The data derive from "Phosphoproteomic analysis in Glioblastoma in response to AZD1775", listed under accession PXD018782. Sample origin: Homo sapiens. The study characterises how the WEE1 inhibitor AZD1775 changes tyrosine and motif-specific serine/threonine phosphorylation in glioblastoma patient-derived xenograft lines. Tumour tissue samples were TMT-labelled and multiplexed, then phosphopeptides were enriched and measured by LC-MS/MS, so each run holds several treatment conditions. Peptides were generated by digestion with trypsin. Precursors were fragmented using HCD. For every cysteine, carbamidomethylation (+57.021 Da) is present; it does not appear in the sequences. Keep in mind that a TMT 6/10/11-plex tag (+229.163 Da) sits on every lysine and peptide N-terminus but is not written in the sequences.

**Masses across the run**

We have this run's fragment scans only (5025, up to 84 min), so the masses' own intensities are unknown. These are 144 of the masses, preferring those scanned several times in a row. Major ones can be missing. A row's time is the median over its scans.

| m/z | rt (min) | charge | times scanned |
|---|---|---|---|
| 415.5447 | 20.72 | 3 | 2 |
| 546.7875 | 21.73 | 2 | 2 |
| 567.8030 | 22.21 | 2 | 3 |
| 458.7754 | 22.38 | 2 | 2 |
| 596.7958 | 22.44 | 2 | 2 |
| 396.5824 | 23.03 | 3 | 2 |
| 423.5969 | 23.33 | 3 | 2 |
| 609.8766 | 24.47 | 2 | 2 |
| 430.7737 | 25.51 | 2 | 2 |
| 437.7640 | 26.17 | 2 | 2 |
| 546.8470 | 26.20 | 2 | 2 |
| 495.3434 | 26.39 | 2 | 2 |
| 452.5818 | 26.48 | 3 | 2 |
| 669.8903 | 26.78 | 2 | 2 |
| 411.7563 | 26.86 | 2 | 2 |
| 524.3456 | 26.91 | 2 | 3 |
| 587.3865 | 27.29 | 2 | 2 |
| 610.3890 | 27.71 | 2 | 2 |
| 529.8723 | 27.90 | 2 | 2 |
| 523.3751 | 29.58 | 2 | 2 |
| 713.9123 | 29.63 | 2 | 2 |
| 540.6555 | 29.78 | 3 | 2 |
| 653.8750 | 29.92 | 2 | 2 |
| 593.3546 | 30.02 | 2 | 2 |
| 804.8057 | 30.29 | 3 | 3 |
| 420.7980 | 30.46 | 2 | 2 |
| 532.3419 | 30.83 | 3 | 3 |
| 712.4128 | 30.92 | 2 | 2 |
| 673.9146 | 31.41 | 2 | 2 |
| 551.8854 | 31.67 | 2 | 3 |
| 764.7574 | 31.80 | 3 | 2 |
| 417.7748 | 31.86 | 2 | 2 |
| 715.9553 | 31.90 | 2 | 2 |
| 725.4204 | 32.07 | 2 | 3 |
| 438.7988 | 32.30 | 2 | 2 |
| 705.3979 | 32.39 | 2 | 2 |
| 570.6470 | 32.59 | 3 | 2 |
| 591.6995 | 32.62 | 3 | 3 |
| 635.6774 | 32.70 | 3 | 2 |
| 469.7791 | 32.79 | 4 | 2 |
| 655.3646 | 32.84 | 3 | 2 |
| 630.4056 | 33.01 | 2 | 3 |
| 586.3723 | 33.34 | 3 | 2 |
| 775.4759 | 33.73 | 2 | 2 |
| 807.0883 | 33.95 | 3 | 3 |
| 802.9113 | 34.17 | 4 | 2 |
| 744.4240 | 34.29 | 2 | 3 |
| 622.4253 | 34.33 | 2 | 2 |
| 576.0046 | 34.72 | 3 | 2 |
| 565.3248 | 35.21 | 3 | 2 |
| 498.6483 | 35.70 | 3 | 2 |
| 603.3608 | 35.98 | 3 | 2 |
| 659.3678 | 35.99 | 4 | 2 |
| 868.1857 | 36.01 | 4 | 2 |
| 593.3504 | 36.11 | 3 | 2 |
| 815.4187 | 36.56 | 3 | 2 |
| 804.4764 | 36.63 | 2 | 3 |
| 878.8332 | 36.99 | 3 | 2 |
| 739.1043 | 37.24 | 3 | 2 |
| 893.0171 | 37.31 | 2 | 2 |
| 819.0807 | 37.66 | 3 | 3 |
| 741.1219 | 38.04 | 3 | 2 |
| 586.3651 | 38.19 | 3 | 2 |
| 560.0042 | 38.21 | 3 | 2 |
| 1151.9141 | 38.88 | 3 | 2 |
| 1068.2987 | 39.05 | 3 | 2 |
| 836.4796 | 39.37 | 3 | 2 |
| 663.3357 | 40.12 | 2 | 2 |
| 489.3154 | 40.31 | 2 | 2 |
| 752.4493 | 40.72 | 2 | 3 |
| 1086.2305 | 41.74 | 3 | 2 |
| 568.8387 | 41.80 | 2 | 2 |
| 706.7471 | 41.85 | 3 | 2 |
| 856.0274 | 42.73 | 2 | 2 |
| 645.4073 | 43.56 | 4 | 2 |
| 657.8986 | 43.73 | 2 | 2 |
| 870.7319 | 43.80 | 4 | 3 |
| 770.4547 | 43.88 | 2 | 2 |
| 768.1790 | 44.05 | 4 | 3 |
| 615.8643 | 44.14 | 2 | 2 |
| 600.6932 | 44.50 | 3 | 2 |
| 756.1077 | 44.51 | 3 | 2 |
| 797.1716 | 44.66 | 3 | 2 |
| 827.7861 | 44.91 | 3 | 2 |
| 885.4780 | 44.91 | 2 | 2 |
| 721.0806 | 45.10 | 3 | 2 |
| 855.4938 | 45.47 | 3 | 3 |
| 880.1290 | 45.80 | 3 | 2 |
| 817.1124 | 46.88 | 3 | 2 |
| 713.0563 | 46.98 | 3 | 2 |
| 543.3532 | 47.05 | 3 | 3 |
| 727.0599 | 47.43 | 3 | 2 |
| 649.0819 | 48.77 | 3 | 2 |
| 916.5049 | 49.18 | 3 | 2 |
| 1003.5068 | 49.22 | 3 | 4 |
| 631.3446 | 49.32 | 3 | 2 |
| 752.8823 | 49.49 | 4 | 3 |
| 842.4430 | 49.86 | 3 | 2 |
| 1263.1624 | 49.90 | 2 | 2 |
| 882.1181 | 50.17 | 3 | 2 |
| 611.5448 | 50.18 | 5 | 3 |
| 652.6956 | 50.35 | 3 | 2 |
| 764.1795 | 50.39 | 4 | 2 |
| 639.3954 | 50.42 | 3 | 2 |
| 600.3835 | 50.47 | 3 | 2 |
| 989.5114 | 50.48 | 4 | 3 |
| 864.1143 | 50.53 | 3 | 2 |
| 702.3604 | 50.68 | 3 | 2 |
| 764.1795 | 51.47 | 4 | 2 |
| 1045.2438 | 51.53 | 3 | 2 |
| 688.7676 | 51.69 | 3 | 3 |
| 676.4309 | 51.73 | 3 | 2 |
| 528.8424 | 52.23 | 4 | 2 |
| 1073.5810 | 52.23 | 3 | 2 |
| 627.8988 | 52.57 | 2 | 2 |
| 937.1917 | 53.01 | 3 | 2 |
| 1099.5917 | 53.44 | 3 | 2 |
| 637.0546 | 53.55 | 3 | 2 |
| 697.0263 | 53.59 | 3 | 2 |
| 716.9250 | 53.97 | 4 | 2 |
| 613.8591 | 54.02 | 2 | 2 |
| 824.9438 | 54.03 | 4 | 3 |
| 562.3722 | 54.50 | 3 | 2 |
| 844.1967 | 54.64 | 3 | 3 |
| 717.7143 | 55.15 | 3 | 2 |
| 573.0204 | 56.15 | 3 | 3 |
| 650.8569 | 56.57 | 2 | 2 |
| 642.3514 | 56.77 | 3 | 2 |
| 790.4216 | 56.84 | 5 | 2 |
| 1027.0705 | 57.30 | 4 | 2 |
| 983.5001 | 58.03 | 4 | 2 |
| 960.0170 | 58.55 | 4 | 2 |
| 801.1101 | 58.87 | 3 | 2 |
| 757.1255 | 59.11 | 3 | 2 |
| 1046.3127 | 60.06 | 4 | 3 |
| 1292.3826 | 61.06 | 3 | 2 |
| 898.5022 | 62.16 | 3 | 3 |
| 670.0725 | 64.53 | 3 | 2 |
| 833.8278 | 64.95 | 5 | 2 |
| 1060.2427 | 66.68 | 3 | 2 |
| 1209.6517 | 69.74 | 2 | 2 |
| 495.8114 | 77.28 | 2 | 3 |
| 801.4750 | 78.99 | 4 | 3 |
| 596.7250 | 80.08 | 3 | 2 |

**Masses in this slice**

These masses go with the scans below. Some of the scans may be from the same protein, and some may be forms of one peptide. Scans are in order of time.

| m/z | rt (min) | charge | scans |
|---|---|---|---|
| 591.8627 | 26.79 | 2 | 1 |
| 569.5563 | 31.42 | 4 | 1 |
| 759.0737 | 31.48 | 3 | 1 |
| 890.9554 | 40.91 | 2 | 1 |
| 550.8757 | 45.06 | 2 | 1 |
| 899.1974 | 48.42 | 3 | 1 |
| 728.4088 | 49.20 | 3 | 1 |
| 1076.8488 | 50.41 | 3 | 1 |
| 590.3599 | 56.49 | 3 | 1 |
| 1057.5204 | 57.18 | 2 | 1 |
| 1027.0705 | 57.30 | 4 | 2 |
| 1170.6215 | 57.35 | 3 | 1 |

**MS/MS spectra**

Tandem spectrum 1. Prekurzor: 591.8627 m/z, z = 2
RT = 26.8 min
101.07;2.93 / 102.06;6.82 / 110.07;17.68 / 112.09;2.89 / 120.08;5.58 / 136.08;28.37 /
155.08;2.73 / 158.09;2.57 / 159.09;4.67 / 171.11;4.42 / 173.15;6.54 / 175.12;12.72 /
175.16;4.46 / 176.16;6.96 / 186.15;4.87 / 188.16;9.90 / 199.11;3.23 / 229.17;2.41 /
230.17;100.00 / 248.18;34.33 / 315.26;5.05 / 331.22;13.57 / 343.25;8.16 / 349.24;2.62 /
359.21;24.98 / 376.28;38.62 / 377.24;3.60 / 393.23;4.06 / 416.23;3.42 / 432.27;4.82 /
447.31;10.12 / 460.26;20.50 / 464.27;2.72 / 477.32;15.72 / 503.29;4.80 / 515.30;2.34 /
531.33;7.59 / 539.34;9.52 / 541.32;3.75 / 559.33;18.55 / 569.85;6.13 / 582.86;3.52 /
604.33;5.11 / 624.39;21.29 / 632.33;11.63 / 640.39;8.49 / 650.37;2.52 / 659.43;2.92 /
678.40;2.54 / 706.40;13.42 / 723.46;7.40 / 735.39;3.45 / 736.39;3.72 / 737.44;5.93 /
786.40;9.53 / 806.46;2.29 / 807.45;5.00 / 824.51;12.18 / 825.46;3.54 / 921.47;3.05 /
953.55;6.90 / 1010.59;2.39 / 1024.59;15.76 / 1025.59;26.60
Matched peaks: no ion series assigned
Ranked matches: no confident match

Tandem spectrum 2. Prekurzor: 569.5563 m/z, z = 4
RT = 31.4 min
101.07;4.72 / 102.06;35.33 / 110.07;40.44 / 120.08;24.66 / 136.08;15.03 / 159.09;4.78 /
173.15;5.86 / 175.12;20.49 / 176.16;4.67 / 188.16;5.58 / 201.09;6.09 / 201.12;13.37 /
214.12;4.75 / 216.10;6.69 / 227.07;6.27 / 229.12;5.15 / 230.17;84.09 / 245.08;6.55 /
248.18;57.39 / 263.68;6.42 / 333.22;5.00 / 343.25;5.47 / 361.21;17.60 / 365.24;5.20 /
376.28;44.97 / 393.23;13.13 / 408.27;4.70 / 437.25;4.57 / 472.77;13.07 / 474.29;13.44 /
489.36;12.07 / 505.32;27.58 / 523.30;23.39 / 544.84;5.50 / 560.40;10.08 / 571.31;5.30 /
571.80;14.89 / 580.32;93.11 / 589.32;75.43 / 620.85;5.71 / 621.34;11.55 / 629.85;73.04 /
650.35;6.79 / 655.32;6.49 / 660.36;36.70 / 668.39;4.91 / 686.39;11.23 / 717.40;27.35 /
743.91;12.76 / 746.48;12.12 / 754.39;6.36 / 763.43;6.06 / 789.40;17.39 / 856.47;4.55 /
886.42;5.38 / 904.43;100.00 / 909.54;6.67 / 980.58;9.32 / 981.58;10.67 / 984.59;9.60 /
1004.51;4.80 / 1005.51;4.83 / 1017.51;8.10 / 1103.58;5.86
Matched peaks: 102.06 -> imm E, 201.09 -> int AE, 201.12 -> int LD-CO, 214.12 -> int VN, 216.10 -> int NT, 227.07 -> int ED-H2O, 229.12 -> int LD, 230.17 -> cleaved tag, 245.08 -> int ED, 333.22 -> a1+, 361.21 -> b1+, 376.28 -> y1+, 437.25 -> y5++, 472.77 -> y6++, 474.29 -> b2+, 505.32 -> y2+, 523.30 -> y7++, 571.31 -> b3-H2O+, 571.80 -> y8-NH3++, 580.32 -> y8++, 589.32 -> b3+, 620.85 -> y9-H2O++, 621.34 -> y9-NH3++, 629.85 -> y9++, 660.36 -> b4+, 686.39 -> y10++, 717.40 -> y4+, 743.91 -> y11++, 789.40 -> b5+, 856.47 -> y5-NH3+, 886.42 -> b6-H2O+, 904.43 -> b6+, 1017.51 -> b7+
Ranked matches:
1. MLDAEDIVNTARPDEK, probability 0.99
Protein: Alpha-actinin-4 (ACTN4, O43707)

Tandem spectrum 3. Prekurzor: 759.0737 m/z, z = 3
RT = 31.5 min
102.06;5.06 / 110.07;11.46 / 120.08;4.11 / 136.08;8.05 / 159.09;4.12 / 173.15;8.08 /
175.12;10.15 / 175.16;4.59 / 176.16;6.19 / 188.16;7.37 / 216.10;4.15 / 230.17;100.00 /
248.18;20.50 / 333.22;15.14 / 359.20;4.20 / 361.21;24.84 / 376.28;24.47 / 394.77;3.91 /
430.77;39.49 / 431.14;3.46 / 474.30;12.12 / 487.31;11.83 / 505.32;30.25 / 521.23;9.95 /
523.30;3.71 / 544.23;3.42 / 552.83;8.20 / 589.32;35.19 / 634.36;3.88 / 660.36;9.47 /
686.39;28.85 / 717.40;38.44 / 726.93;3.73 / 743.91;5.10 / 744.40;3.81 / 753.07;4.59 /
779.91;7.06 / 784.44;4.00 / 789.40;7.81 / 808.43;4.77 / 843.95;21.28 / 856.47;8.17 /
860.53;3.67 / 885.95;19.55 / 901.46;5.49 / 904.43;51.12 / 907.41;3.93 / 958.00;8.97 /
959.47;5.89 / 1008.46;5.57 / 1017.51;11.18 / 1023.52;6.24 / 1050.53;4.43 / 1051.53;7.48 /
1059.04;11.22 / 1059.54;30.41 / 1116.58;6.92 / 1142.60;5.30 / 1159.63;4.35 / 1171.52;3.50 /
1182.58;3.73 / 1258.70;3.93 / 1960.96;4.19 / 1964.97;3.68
Same neutral mass as scan 2, at another charge and at about the same time. Recurring here: scan 2's b6+, b7+, y1+, y2+, y4+, y7++, y10++ and y11++.
Matched peaks: 102.06 -> imm E, 216.10 -> int NT, 230.17 -> cleaved tag, 333.22 -> a1+, 359.20 -> y4++, 361.21 -> b1+, 376.28 -> y1+, 431.14 -> int DAED, 474.30 -> b2+, 487.31 -> y2-H2O+, 505.32 -> y2+, 523.30 -> y7++, 589.32 -> b3+, 660.36 -> b4+, 686.39 -> y10++, 717.40 -> y4+, 743.91 -> y11++, 753.07 -> prec-H2O+++, 779.91 -> b12++, 789.40 -> b5+, 808.43 -> y12++, 843.95 -> y13++, 856.47 -> y5-NH3+, 885.95 -> b14++, 901.46 -> y14++, 904.43 -> b6+, 958.00 -> y15++, 1017.51 -> b7+, 1116.58 -> b8+, 1142.60 -> y8-NH3+, 1159.63 -> y8+, 1258.70 -> y9+
Ranked matches:
1. MLDAEDIVNTARPDEK, probability 0.99
Protein: Alpha-actinin-4 (ACTN4, O43707)

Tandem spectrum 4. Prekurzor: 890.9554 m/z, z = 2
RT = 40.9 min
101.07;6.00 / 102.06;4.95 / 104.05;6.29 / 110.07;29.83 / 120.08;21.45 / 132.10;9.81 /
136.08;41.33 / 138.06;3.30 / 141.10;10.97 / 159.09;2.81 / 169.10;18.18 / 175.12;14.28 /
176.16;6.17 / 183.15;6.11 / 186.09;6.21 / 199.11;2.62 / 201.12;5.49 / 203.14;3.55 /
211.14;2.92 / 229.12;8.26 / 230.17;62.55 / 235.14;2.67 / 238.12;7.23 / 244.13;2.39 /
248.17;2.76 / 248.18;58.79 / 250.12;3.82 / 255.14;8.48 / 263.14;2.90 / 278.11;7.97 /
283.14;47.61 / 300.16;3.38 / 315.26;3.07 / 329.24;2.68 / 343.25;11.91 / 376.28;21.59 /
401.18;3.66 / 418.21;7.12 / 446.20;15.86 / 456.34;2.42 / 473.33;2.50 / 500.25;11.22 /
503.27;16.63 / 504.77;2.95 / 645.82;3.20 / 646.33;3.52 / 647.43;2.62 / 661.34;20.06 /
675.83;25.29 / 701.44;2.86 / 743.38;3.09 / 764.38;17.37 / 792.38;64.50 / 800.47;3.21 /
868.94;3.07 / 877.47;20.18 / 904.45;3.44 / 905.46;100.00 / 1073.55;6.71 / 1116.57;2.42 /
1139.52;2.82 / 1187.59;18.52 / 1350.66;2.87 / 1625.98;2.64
Matched peaks: 102.06 -> imm E, 104.05 -> imm M, 132.10 -> y1+, 136.08 -> imm Y, 203.14 -> y2+, 230.17 -> cleaved tag, 283.14 -> int PAN, 300.16 -> int VEA, 446.20 -> int PANY, 503.27 -> b3+, 661.34 -> b5+, 764.38 -> a6+, 792.38 -> b6+, 877.47 -> a7+, 905.46 -> b7+, 1073.55 -> b9+, 1187.59 -> b10+, 1350.66 -> b11+
Ranked matches:
1. TGDTGMLPANYVEAI, probability 0.99
Protein: LIM and SH3 domain protein 1 (LASP1, Q14847)

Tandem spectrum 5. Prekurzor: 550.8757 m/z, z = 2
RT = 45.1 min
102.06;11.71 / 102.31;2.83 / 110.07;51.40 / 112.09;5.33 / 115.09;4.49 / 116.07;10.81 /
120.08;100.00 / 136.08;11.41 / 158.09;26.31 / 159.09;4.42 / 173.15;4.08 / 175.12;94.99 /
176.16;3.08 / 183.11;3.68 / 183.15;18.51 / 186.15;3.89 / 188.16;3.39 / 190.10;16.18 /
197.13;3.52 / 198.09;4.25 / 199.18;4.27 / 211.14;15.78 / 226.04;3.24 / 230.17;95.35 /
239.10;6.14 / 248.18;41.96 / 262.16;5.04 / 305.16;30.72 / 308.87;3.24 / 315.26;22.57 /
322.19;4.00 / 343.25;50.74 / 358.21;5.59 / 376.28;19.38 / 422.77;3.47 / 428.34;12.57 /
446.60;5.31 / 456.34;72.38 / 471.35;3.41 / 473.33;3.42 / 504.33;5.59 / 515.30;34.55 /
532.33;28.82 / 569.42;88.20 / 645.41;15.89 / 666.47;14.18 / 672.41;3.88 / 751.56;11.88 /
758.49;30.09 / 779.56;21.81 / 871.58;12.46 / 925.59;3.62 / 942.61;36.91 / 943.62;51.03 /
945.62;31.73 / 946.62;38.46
Matched peaks: 112.09 -> imm R-NH3, 120.08 -> imm F, 158.09 -> y1-NH3+, 175.12 -> y1+, 183.15 -> int LP-CO, 211.14 -> int LP, 230.17 -> cleaved tag, 305.16 -> y2-NH3+, 315.26 -> a1+, 322.19 -> y2+, 343.25 -> b1+, 358.21 -> int PLF, 428.34 -> a2+, 456.34 -> b2+, 515.30 -> y4-NH3+, 532.33 -> y4+, 569.42 -> b3+, 645.41 -> y5+, 666.47 -> b4+, 751.56 -> a5+, 758.49 -> y6+, 779.56 -> b5+
Ranked matches:
1. LLLPLFR, probability 0.90
2. ILLPLFR, probability 0.10
Mass alone cannot separate the I and L versions.
Protein: N-terminal Xaa-Pro-Lys N-methyltransferase 1 (NTMT1, Q9BV86) (or a close relative)

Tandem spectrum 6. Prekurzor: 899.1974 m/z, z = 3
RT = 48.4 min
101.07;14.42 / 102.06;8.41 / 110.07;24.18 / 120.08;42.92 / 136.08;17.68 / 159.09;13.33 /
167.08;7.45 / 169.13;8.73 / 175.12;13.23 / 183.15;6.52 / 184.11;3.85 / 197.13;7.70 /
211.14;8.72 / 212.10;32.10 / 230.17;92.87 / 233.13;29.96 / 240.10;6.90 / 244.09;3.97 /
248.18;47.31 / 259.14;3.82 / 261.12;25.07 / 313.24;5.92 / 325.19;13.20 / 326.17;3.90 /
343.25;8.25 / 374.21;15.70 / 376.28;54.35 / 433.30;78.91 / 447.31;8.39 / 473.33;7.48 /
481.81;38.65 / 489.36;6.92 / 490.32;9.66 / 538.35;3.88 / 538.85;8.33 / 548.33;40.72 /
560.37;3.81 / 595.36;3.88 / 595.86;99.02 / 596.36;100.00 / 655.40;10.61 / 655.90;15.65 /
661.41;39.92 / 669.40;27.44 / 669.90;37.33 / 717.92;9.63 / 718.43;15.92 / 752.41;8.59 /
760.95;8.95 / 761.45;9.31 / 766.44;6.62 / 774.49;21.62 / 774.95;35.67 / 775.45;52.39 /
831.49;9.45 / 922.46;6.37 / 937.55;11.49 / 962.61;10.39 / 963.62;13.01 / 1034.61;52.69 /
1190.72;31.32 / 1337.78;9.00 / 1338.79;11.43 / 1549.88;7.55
Matched peaks: 120.08 -> imm F, 136.08 -> imm Y, 183.15 -> int LP-CO, 184.11 -> int PN-CO, 211.14 -> int LP, 212.10 -> int PN, 230.17 -> cleaved tag, 233.13 -> int PY-CO, 261.12 -> int PY, 325.19 -> int PNL, 374.21 -> int LPY, 376.28 -> y1+, 433.30 -> y2+, 481.81 -> b4++, 538.35 -> b5++, 548.33 -> y3+, 595.86 -> b6++, 596.36 -> b6++ 13C, 661.41 -> y4+, 669.40 -> b7++, 669.90 -> b7++ 13C, 717.92 -> b8++, 718.43 -> b8++ 13C, 766.44 -> b9-NH3++, 774.49 -> y5+, 774.95 -> b9++, 775.45 -> b9++ 13C, 831.49 -> b10++, 937.55 -> y6+, 962.61 -> b4+, 1034.61 -> y7+, 1190.72 -> b6+, 1337.78 -> b7+, 1338.79 -> b7+ 13C
Ranked matches:
1. FKLDLDFPNLPYLLDGK, probability 0.99
Protein: Glutathione S-transferase Mu 3 (GSTM3, P21266)

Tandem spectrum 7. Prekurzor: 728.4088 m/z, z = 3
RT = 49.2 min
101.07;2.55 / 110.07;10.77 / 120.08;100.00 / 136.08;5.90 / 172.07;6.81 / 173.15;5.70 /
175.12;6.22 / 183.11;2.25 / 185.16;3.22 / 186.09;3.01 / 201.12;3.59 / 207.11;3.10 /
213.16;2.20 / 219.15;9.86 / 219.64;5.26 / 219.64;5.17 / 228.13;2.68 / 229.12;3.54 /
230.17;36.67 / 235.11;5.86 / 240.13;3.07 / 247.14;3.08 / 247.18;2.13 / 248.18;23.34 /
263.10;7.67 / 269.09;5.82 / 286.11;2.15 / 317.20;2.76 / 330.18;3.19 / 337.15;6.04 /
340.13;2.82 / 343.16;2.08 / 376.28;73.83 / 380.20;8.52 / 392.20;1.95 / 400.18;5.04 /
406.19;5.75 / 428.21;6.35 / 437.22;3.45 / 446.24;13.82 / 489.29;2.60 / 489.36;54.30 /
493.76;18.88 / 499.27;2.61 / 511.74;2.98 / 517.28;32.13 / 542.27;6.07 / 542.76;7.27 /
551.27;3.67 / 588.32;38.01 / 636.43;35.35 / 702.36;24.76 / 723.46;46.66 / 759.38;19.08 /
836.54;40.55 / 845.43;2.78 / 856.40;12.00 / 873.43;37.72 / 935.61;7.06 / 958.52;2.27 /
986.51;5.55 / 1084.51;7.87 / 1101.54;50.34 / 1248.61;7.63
Matched peaks: 120.08 -> imm F, 172.07 -> int NG, 183.11 -> int LS-H2O, 185.16 -> int VL-CO, 186.09 -> int AN, 201.12 -> int LS, 207.11 -> int SF-CO, 213.16 -> int VL, 219.15 -> int FV-CO, 228.13 -> int NL, 229.12 -> int LD, 230.17 -> cleaved tag, 235.11 -> int SF, 247.14 -> int FV, 263.10 -> int DF, 286.11 -> int NGN, 317.20 -> b1+, 343.16 -> int NLD, 376.28 -> y1+, 400.18 -> int GNLD, 446.24 -> b2+, 489.29 -> a3+, 489.36 -> y2+, 499.27 -> b3-H2O+, 517.28 -> b3+, 588.32 -> b4+, 636.43 -> y3+, 702.36 -> b5+, 723.46 -> y4+, 759.38 -> b6+, 836.54 -> y5+, 845.43 -> a7+, 856.40 -> b7-NH3+, 873.43 -> b7+, 935.61 -> y6+, 958.52 -> a8+, 986.51 -> b8+, 1084.51 -> b9-NH3+, 1101.54 -> b9+, 1248.61 -> b10+
Ranked matches:
1. SEAANGNLDFVLSFLK, probability 0.99
Protein: Leucine-rich PPR motif-containing protein, mitochondrial (LRPPRC, P42704)

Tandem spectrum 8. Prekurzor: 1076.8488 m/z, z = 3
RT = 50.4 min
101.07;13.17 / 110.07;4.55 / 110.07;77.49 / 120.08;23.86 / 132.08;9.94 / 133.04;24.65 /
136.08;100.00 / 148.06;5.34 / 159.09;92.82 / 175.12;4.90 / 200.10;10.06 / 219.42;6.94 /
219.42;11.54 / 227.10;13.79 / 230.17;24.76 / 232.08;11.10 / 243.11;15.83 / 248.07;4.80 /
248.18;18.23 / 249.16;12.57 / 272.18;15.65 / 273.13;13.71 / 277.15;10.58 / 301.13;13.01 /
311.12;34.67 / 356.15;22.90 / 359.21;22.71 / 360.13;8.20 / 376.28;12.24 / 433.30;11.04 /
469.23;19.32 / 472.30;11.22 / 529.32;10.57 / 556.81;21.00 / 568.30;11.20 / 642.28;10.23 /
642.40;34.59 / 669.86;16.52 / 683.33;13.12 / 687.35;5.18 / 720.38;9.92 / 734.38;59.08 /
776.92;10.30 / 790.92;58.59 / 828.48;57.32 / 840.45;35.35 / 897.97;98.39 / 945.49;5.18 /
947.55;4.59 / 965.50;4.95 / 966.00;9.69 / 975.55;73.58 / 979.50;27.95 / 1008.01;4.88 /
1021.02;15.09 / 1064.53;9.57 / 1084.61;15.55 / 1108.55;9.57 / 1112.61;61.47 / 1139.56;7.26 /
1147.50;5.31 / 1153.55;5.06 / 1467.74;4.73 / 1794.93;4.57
Matched peaks: 101.07 -> imm Q, 110.07 -> imm H, 120.08 -> imm F, 133.04 -> imm C(cam), 136.08 -> imm Y, 148.06 -> y1+, 159.09 -> imm W, 200.10 -> int AQ, 227.10 -> int PE, 230.17 -> cleaved tag, 232.08 -> int CA, 243.11 -> int QN, 248.07 -> int SC, 249.16 -> int IY-CO, 273.13 -> int NW-CO, 277.15 -> int IY, 301.13 -> int NW, 311.12 -> y2+, 356.15 -> int PEE, 359.21 -> b1+, 360.13 -> int CAQ, 469.23 -> int PEEL, 472.30 -> b2+, 529.32 -> b3+, 556.81 -> b7++, 568.30 -> int PEELV, 642.40 -> b4+, 669.86 -> b9++, 683.33 -> int PEELVD, 734.38 -> b10++, 790.92 -> b11++, 828.48 -> b5+, 840.45 -> b12++, 897.97 -> b13++, 947.55 -> a6+, 975.55 -> b6+, 979.50 -> b14++, 1021.02 -> b15-H2O++, 1064.53 -> b16-H2O++, 1084.61 -> a7+, 1112.61 -> b7+, 1153.55 -> b17++, 1467.74 -> b10+, 1794.93 -> b13+
Ranked matches:
1. EIGLWFHPEELVDYTSCAQNWIYE, probability 0.99
Protein: Nucleoside diphosphate kinase A (NME1, P15531)

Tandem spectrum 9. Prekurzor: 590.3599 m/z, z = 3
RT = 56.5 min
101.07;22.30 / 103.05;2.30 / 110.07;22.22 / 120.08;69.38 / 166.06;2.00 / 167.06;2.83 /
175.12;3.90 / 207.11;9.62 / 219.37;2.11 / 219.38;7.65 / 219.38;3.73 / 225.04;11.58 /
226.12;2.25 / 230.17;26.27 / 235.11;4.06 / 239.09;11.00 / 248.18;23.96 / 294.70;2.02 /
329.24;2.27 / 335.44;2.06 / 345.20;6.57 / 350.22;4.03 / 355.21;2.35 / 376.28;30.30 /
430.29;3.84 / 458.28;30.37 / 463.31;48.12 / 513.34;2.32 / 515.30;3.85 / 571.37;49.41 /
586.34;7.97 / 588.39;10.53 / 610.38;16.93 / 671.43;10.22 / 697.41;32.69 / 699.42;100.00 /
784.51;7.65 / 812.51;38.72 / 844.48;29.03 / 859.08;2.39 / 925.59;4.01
Matched peaks: 101.07 -> imm Q, 120.08 -> imm F, 207.11 -> int FS-CO, 230.17 -> cleaved tag, 235.11 -> int FS, 345.20 -> b1+, 376.28 -> y1+, 430.29 -> a2+, 458.28 -> b2+, 463.31 -> y2+, 571.37 -> b3+, 610.38 -> y3+, 671.43 -> a4+, 697.41 -> y4+, 699.42 -> b4+, 784.51 -> a5+, 812.51 -> b5+, 844.48 -> y5+, 925.59 -> b6+
Ranked matches:
1. DLLQIIFSFSK, probability 0.99
Protein: Leucine-rich PPR motif-containing protein, mitochondrial (LRPPRC, P42704)

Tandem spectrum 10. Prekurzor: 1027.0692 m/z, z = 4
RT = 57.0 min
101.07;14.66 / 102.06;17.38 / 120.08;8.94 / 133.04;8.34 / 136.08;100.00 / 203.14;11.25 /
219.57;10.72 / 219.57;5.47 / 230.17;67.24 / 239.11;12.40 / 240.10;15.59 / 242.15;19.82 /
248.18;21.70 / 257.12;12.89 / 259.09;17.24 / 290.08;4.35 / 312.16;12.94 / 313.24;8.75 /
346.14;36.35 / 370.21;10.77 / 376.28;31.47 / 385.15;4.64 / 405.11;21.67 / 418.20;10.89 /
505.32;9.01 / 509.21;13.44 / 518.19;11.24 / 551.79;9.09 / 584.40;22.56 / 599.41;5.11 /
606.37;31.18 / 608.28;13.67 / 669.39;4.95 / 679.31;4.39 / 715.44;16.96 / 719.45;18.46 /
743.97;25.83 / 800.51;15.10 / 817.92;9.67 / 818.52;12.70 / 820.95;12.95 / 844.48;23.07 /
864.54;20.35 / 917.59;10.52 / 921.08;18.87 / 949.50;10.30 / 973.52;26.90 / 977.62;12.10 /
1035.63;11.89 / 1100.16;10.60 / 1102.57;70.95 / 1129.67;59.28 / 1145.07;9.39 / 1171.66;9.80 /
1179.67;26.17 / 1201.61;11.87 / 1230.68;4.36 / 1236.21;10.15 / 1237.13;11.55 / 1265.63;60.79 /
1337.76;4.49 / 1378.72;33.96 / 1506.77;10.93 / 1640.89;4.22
Matched peaks: 101.07 -> imm Q, 102.06 -> imm E, 133.04 -> imm C(cam), 136.08 -> imm Y, 230.17 -> cleaved tag, 242.15 -> int LQ, 257.12 -> int QQ, 259.09 -> int EE, 290.08 -> int CE, 312.16 -> int PDV, 370.21 -> int IQQ, 376.28 -> y1+, 405.11 -> int CED, 505.32 -> y2+, 518.19 -> int QMEE, 584.40 -> b3+, 599.41 -> int QLK, 606.37 -> y3+, 715.44 -> b4+, 719.45 -> y4+, 743.97 -> y9++, 800.51 -> y10++, 818.52 -> y5+, 844.48 -> b5+, 864.54 -> y11++, 917.59 -> y6+, 921.08 -> y12++, 973.52 -> b6+, 977.62 -> y13++, 1102.57 -> b7+, 1129.67 -> y8+, 1179.67 -> y16++, 1236.21 -> y17++, 1265.63 -> b8+, 1378.72 -> b9+, 1506.77 -> b10+
Ranked matches:
1. ILQMEEEYIQQLCEDIIQLKPDVVITEK, probability 0.99
Protein: T-complex protein 1 subunit gamma (CCT3, P49368)

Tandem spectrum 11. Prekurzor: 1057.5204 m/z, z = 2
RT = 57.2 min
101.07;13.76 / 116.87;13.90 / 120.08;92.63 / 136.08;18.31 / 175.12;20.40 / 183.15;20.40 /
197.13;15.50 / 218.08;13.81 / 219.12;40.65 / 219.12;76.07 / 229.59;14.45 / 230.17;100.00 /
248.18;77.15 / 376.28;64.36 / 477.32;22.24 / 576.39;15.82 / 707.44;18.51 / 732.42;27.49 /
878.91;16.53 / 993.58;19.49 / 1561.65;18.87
Matched peaks: no ion series assigned
Ranked matches: not identified

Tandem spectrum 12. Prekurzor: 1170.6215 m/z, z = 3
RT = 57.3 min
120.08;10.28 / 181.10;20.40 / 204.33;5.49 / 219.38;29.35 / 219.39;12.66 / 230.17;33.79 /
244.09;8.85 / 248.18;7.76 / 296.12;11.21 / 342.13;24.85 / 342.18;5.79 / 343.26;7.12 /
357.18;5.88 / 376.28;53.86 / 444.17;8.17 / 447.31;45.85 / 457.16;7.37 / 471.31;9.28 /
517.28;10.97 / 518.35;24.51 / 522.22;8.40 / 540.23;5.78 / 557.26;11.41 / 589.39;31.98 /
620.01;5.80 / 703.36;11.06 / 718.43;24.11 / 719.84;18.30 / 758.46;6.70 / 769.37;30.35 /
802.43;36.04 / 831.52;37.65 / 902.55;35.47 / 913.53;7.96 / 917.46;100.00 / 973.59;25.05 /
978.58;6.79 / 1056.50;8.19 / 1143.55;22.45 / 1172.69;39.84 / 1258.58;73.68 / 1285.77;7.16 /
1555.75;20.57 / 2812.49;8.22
Matched peaks: 230.17 -> cleaved tag, 244.09 -> int EN, 342.13 -> int DPE, 357.18 -> int NEL, 376.28 -> y1+, 444.17 -> int AENE, 447.31 -> y2+, 457.16 -> int DPED, 517.28 -> b3+, 518.35 -> y3+, 540.23 -> int PEDPT, 589.39 -> y4+, 703.36 -> b4+, 718.43 -> y5+, 802.43 -> b5+, 831.52 -> y6+, 902.55 -> y7+, 917.46 -> b6+, 973.59 -> y8+, 1143.55 -> b8+, 1172.69 -> y11+, 1258.58 -> b9+, 1285.77 -> y12+, 1555.75 -> b12+
Ranked matches:
1. GTEWVDPEDPTVIAENELLGAAAAIEAAAK, probability 0.99
Protein: Talin-1 (TLN1, Q9Y490)

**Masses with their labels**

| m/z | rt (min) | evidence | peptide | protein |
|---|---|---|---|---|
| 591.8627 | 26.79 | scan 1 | unassigned | - |
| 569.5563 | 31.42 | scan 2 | MLDAEDIVNTARPDEK | ACTN4 |
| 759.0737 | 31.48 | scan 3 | MLDAEDIVNTARPDEK | ACTN4 |
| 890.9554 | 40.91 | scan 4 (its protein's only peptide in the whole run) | TGDTGMLPANYVEAI | LASP1 (rests on one peptide) |
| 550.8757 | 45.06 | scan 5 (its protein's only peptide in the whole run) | LLLPLFR | NTMT1 (or a close relative) (rests on one peptide) |
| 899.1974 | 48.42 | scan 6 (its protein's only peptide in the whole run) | FKLDLDFPNLPYLLDGK | GSTM3 (rests on one peptide) |
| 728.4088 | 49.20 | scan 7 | SEAANGNLDFVLSFLK | LRPPRC |
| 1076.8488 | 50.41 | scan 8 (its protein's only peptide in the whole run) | EIGLWFHPEELVDYTSCAQNWIYE | NME1 (rests on one peptide) |
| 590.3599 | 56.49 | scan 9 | DLLQIIFSFSK | LRPPRC |
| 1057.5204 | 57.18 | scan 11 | unassigned | - |
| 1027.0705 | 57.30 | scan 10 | ILQMEEEYIQQLCEDIIQLKPDVVITEK | CCT3 |
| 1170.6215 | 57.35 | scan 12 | GTEWVDPEDPTVIAENELLGAAAAIEAAAK | TLN1 |

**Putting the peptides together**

- Scans 7 and 9: 2 peptides of Leucine-rich PPR motif-containing protein, mitochondrial (LRPPRC, P42704). These scans cover residues 304-314 and 514-529 of its 1394 residues.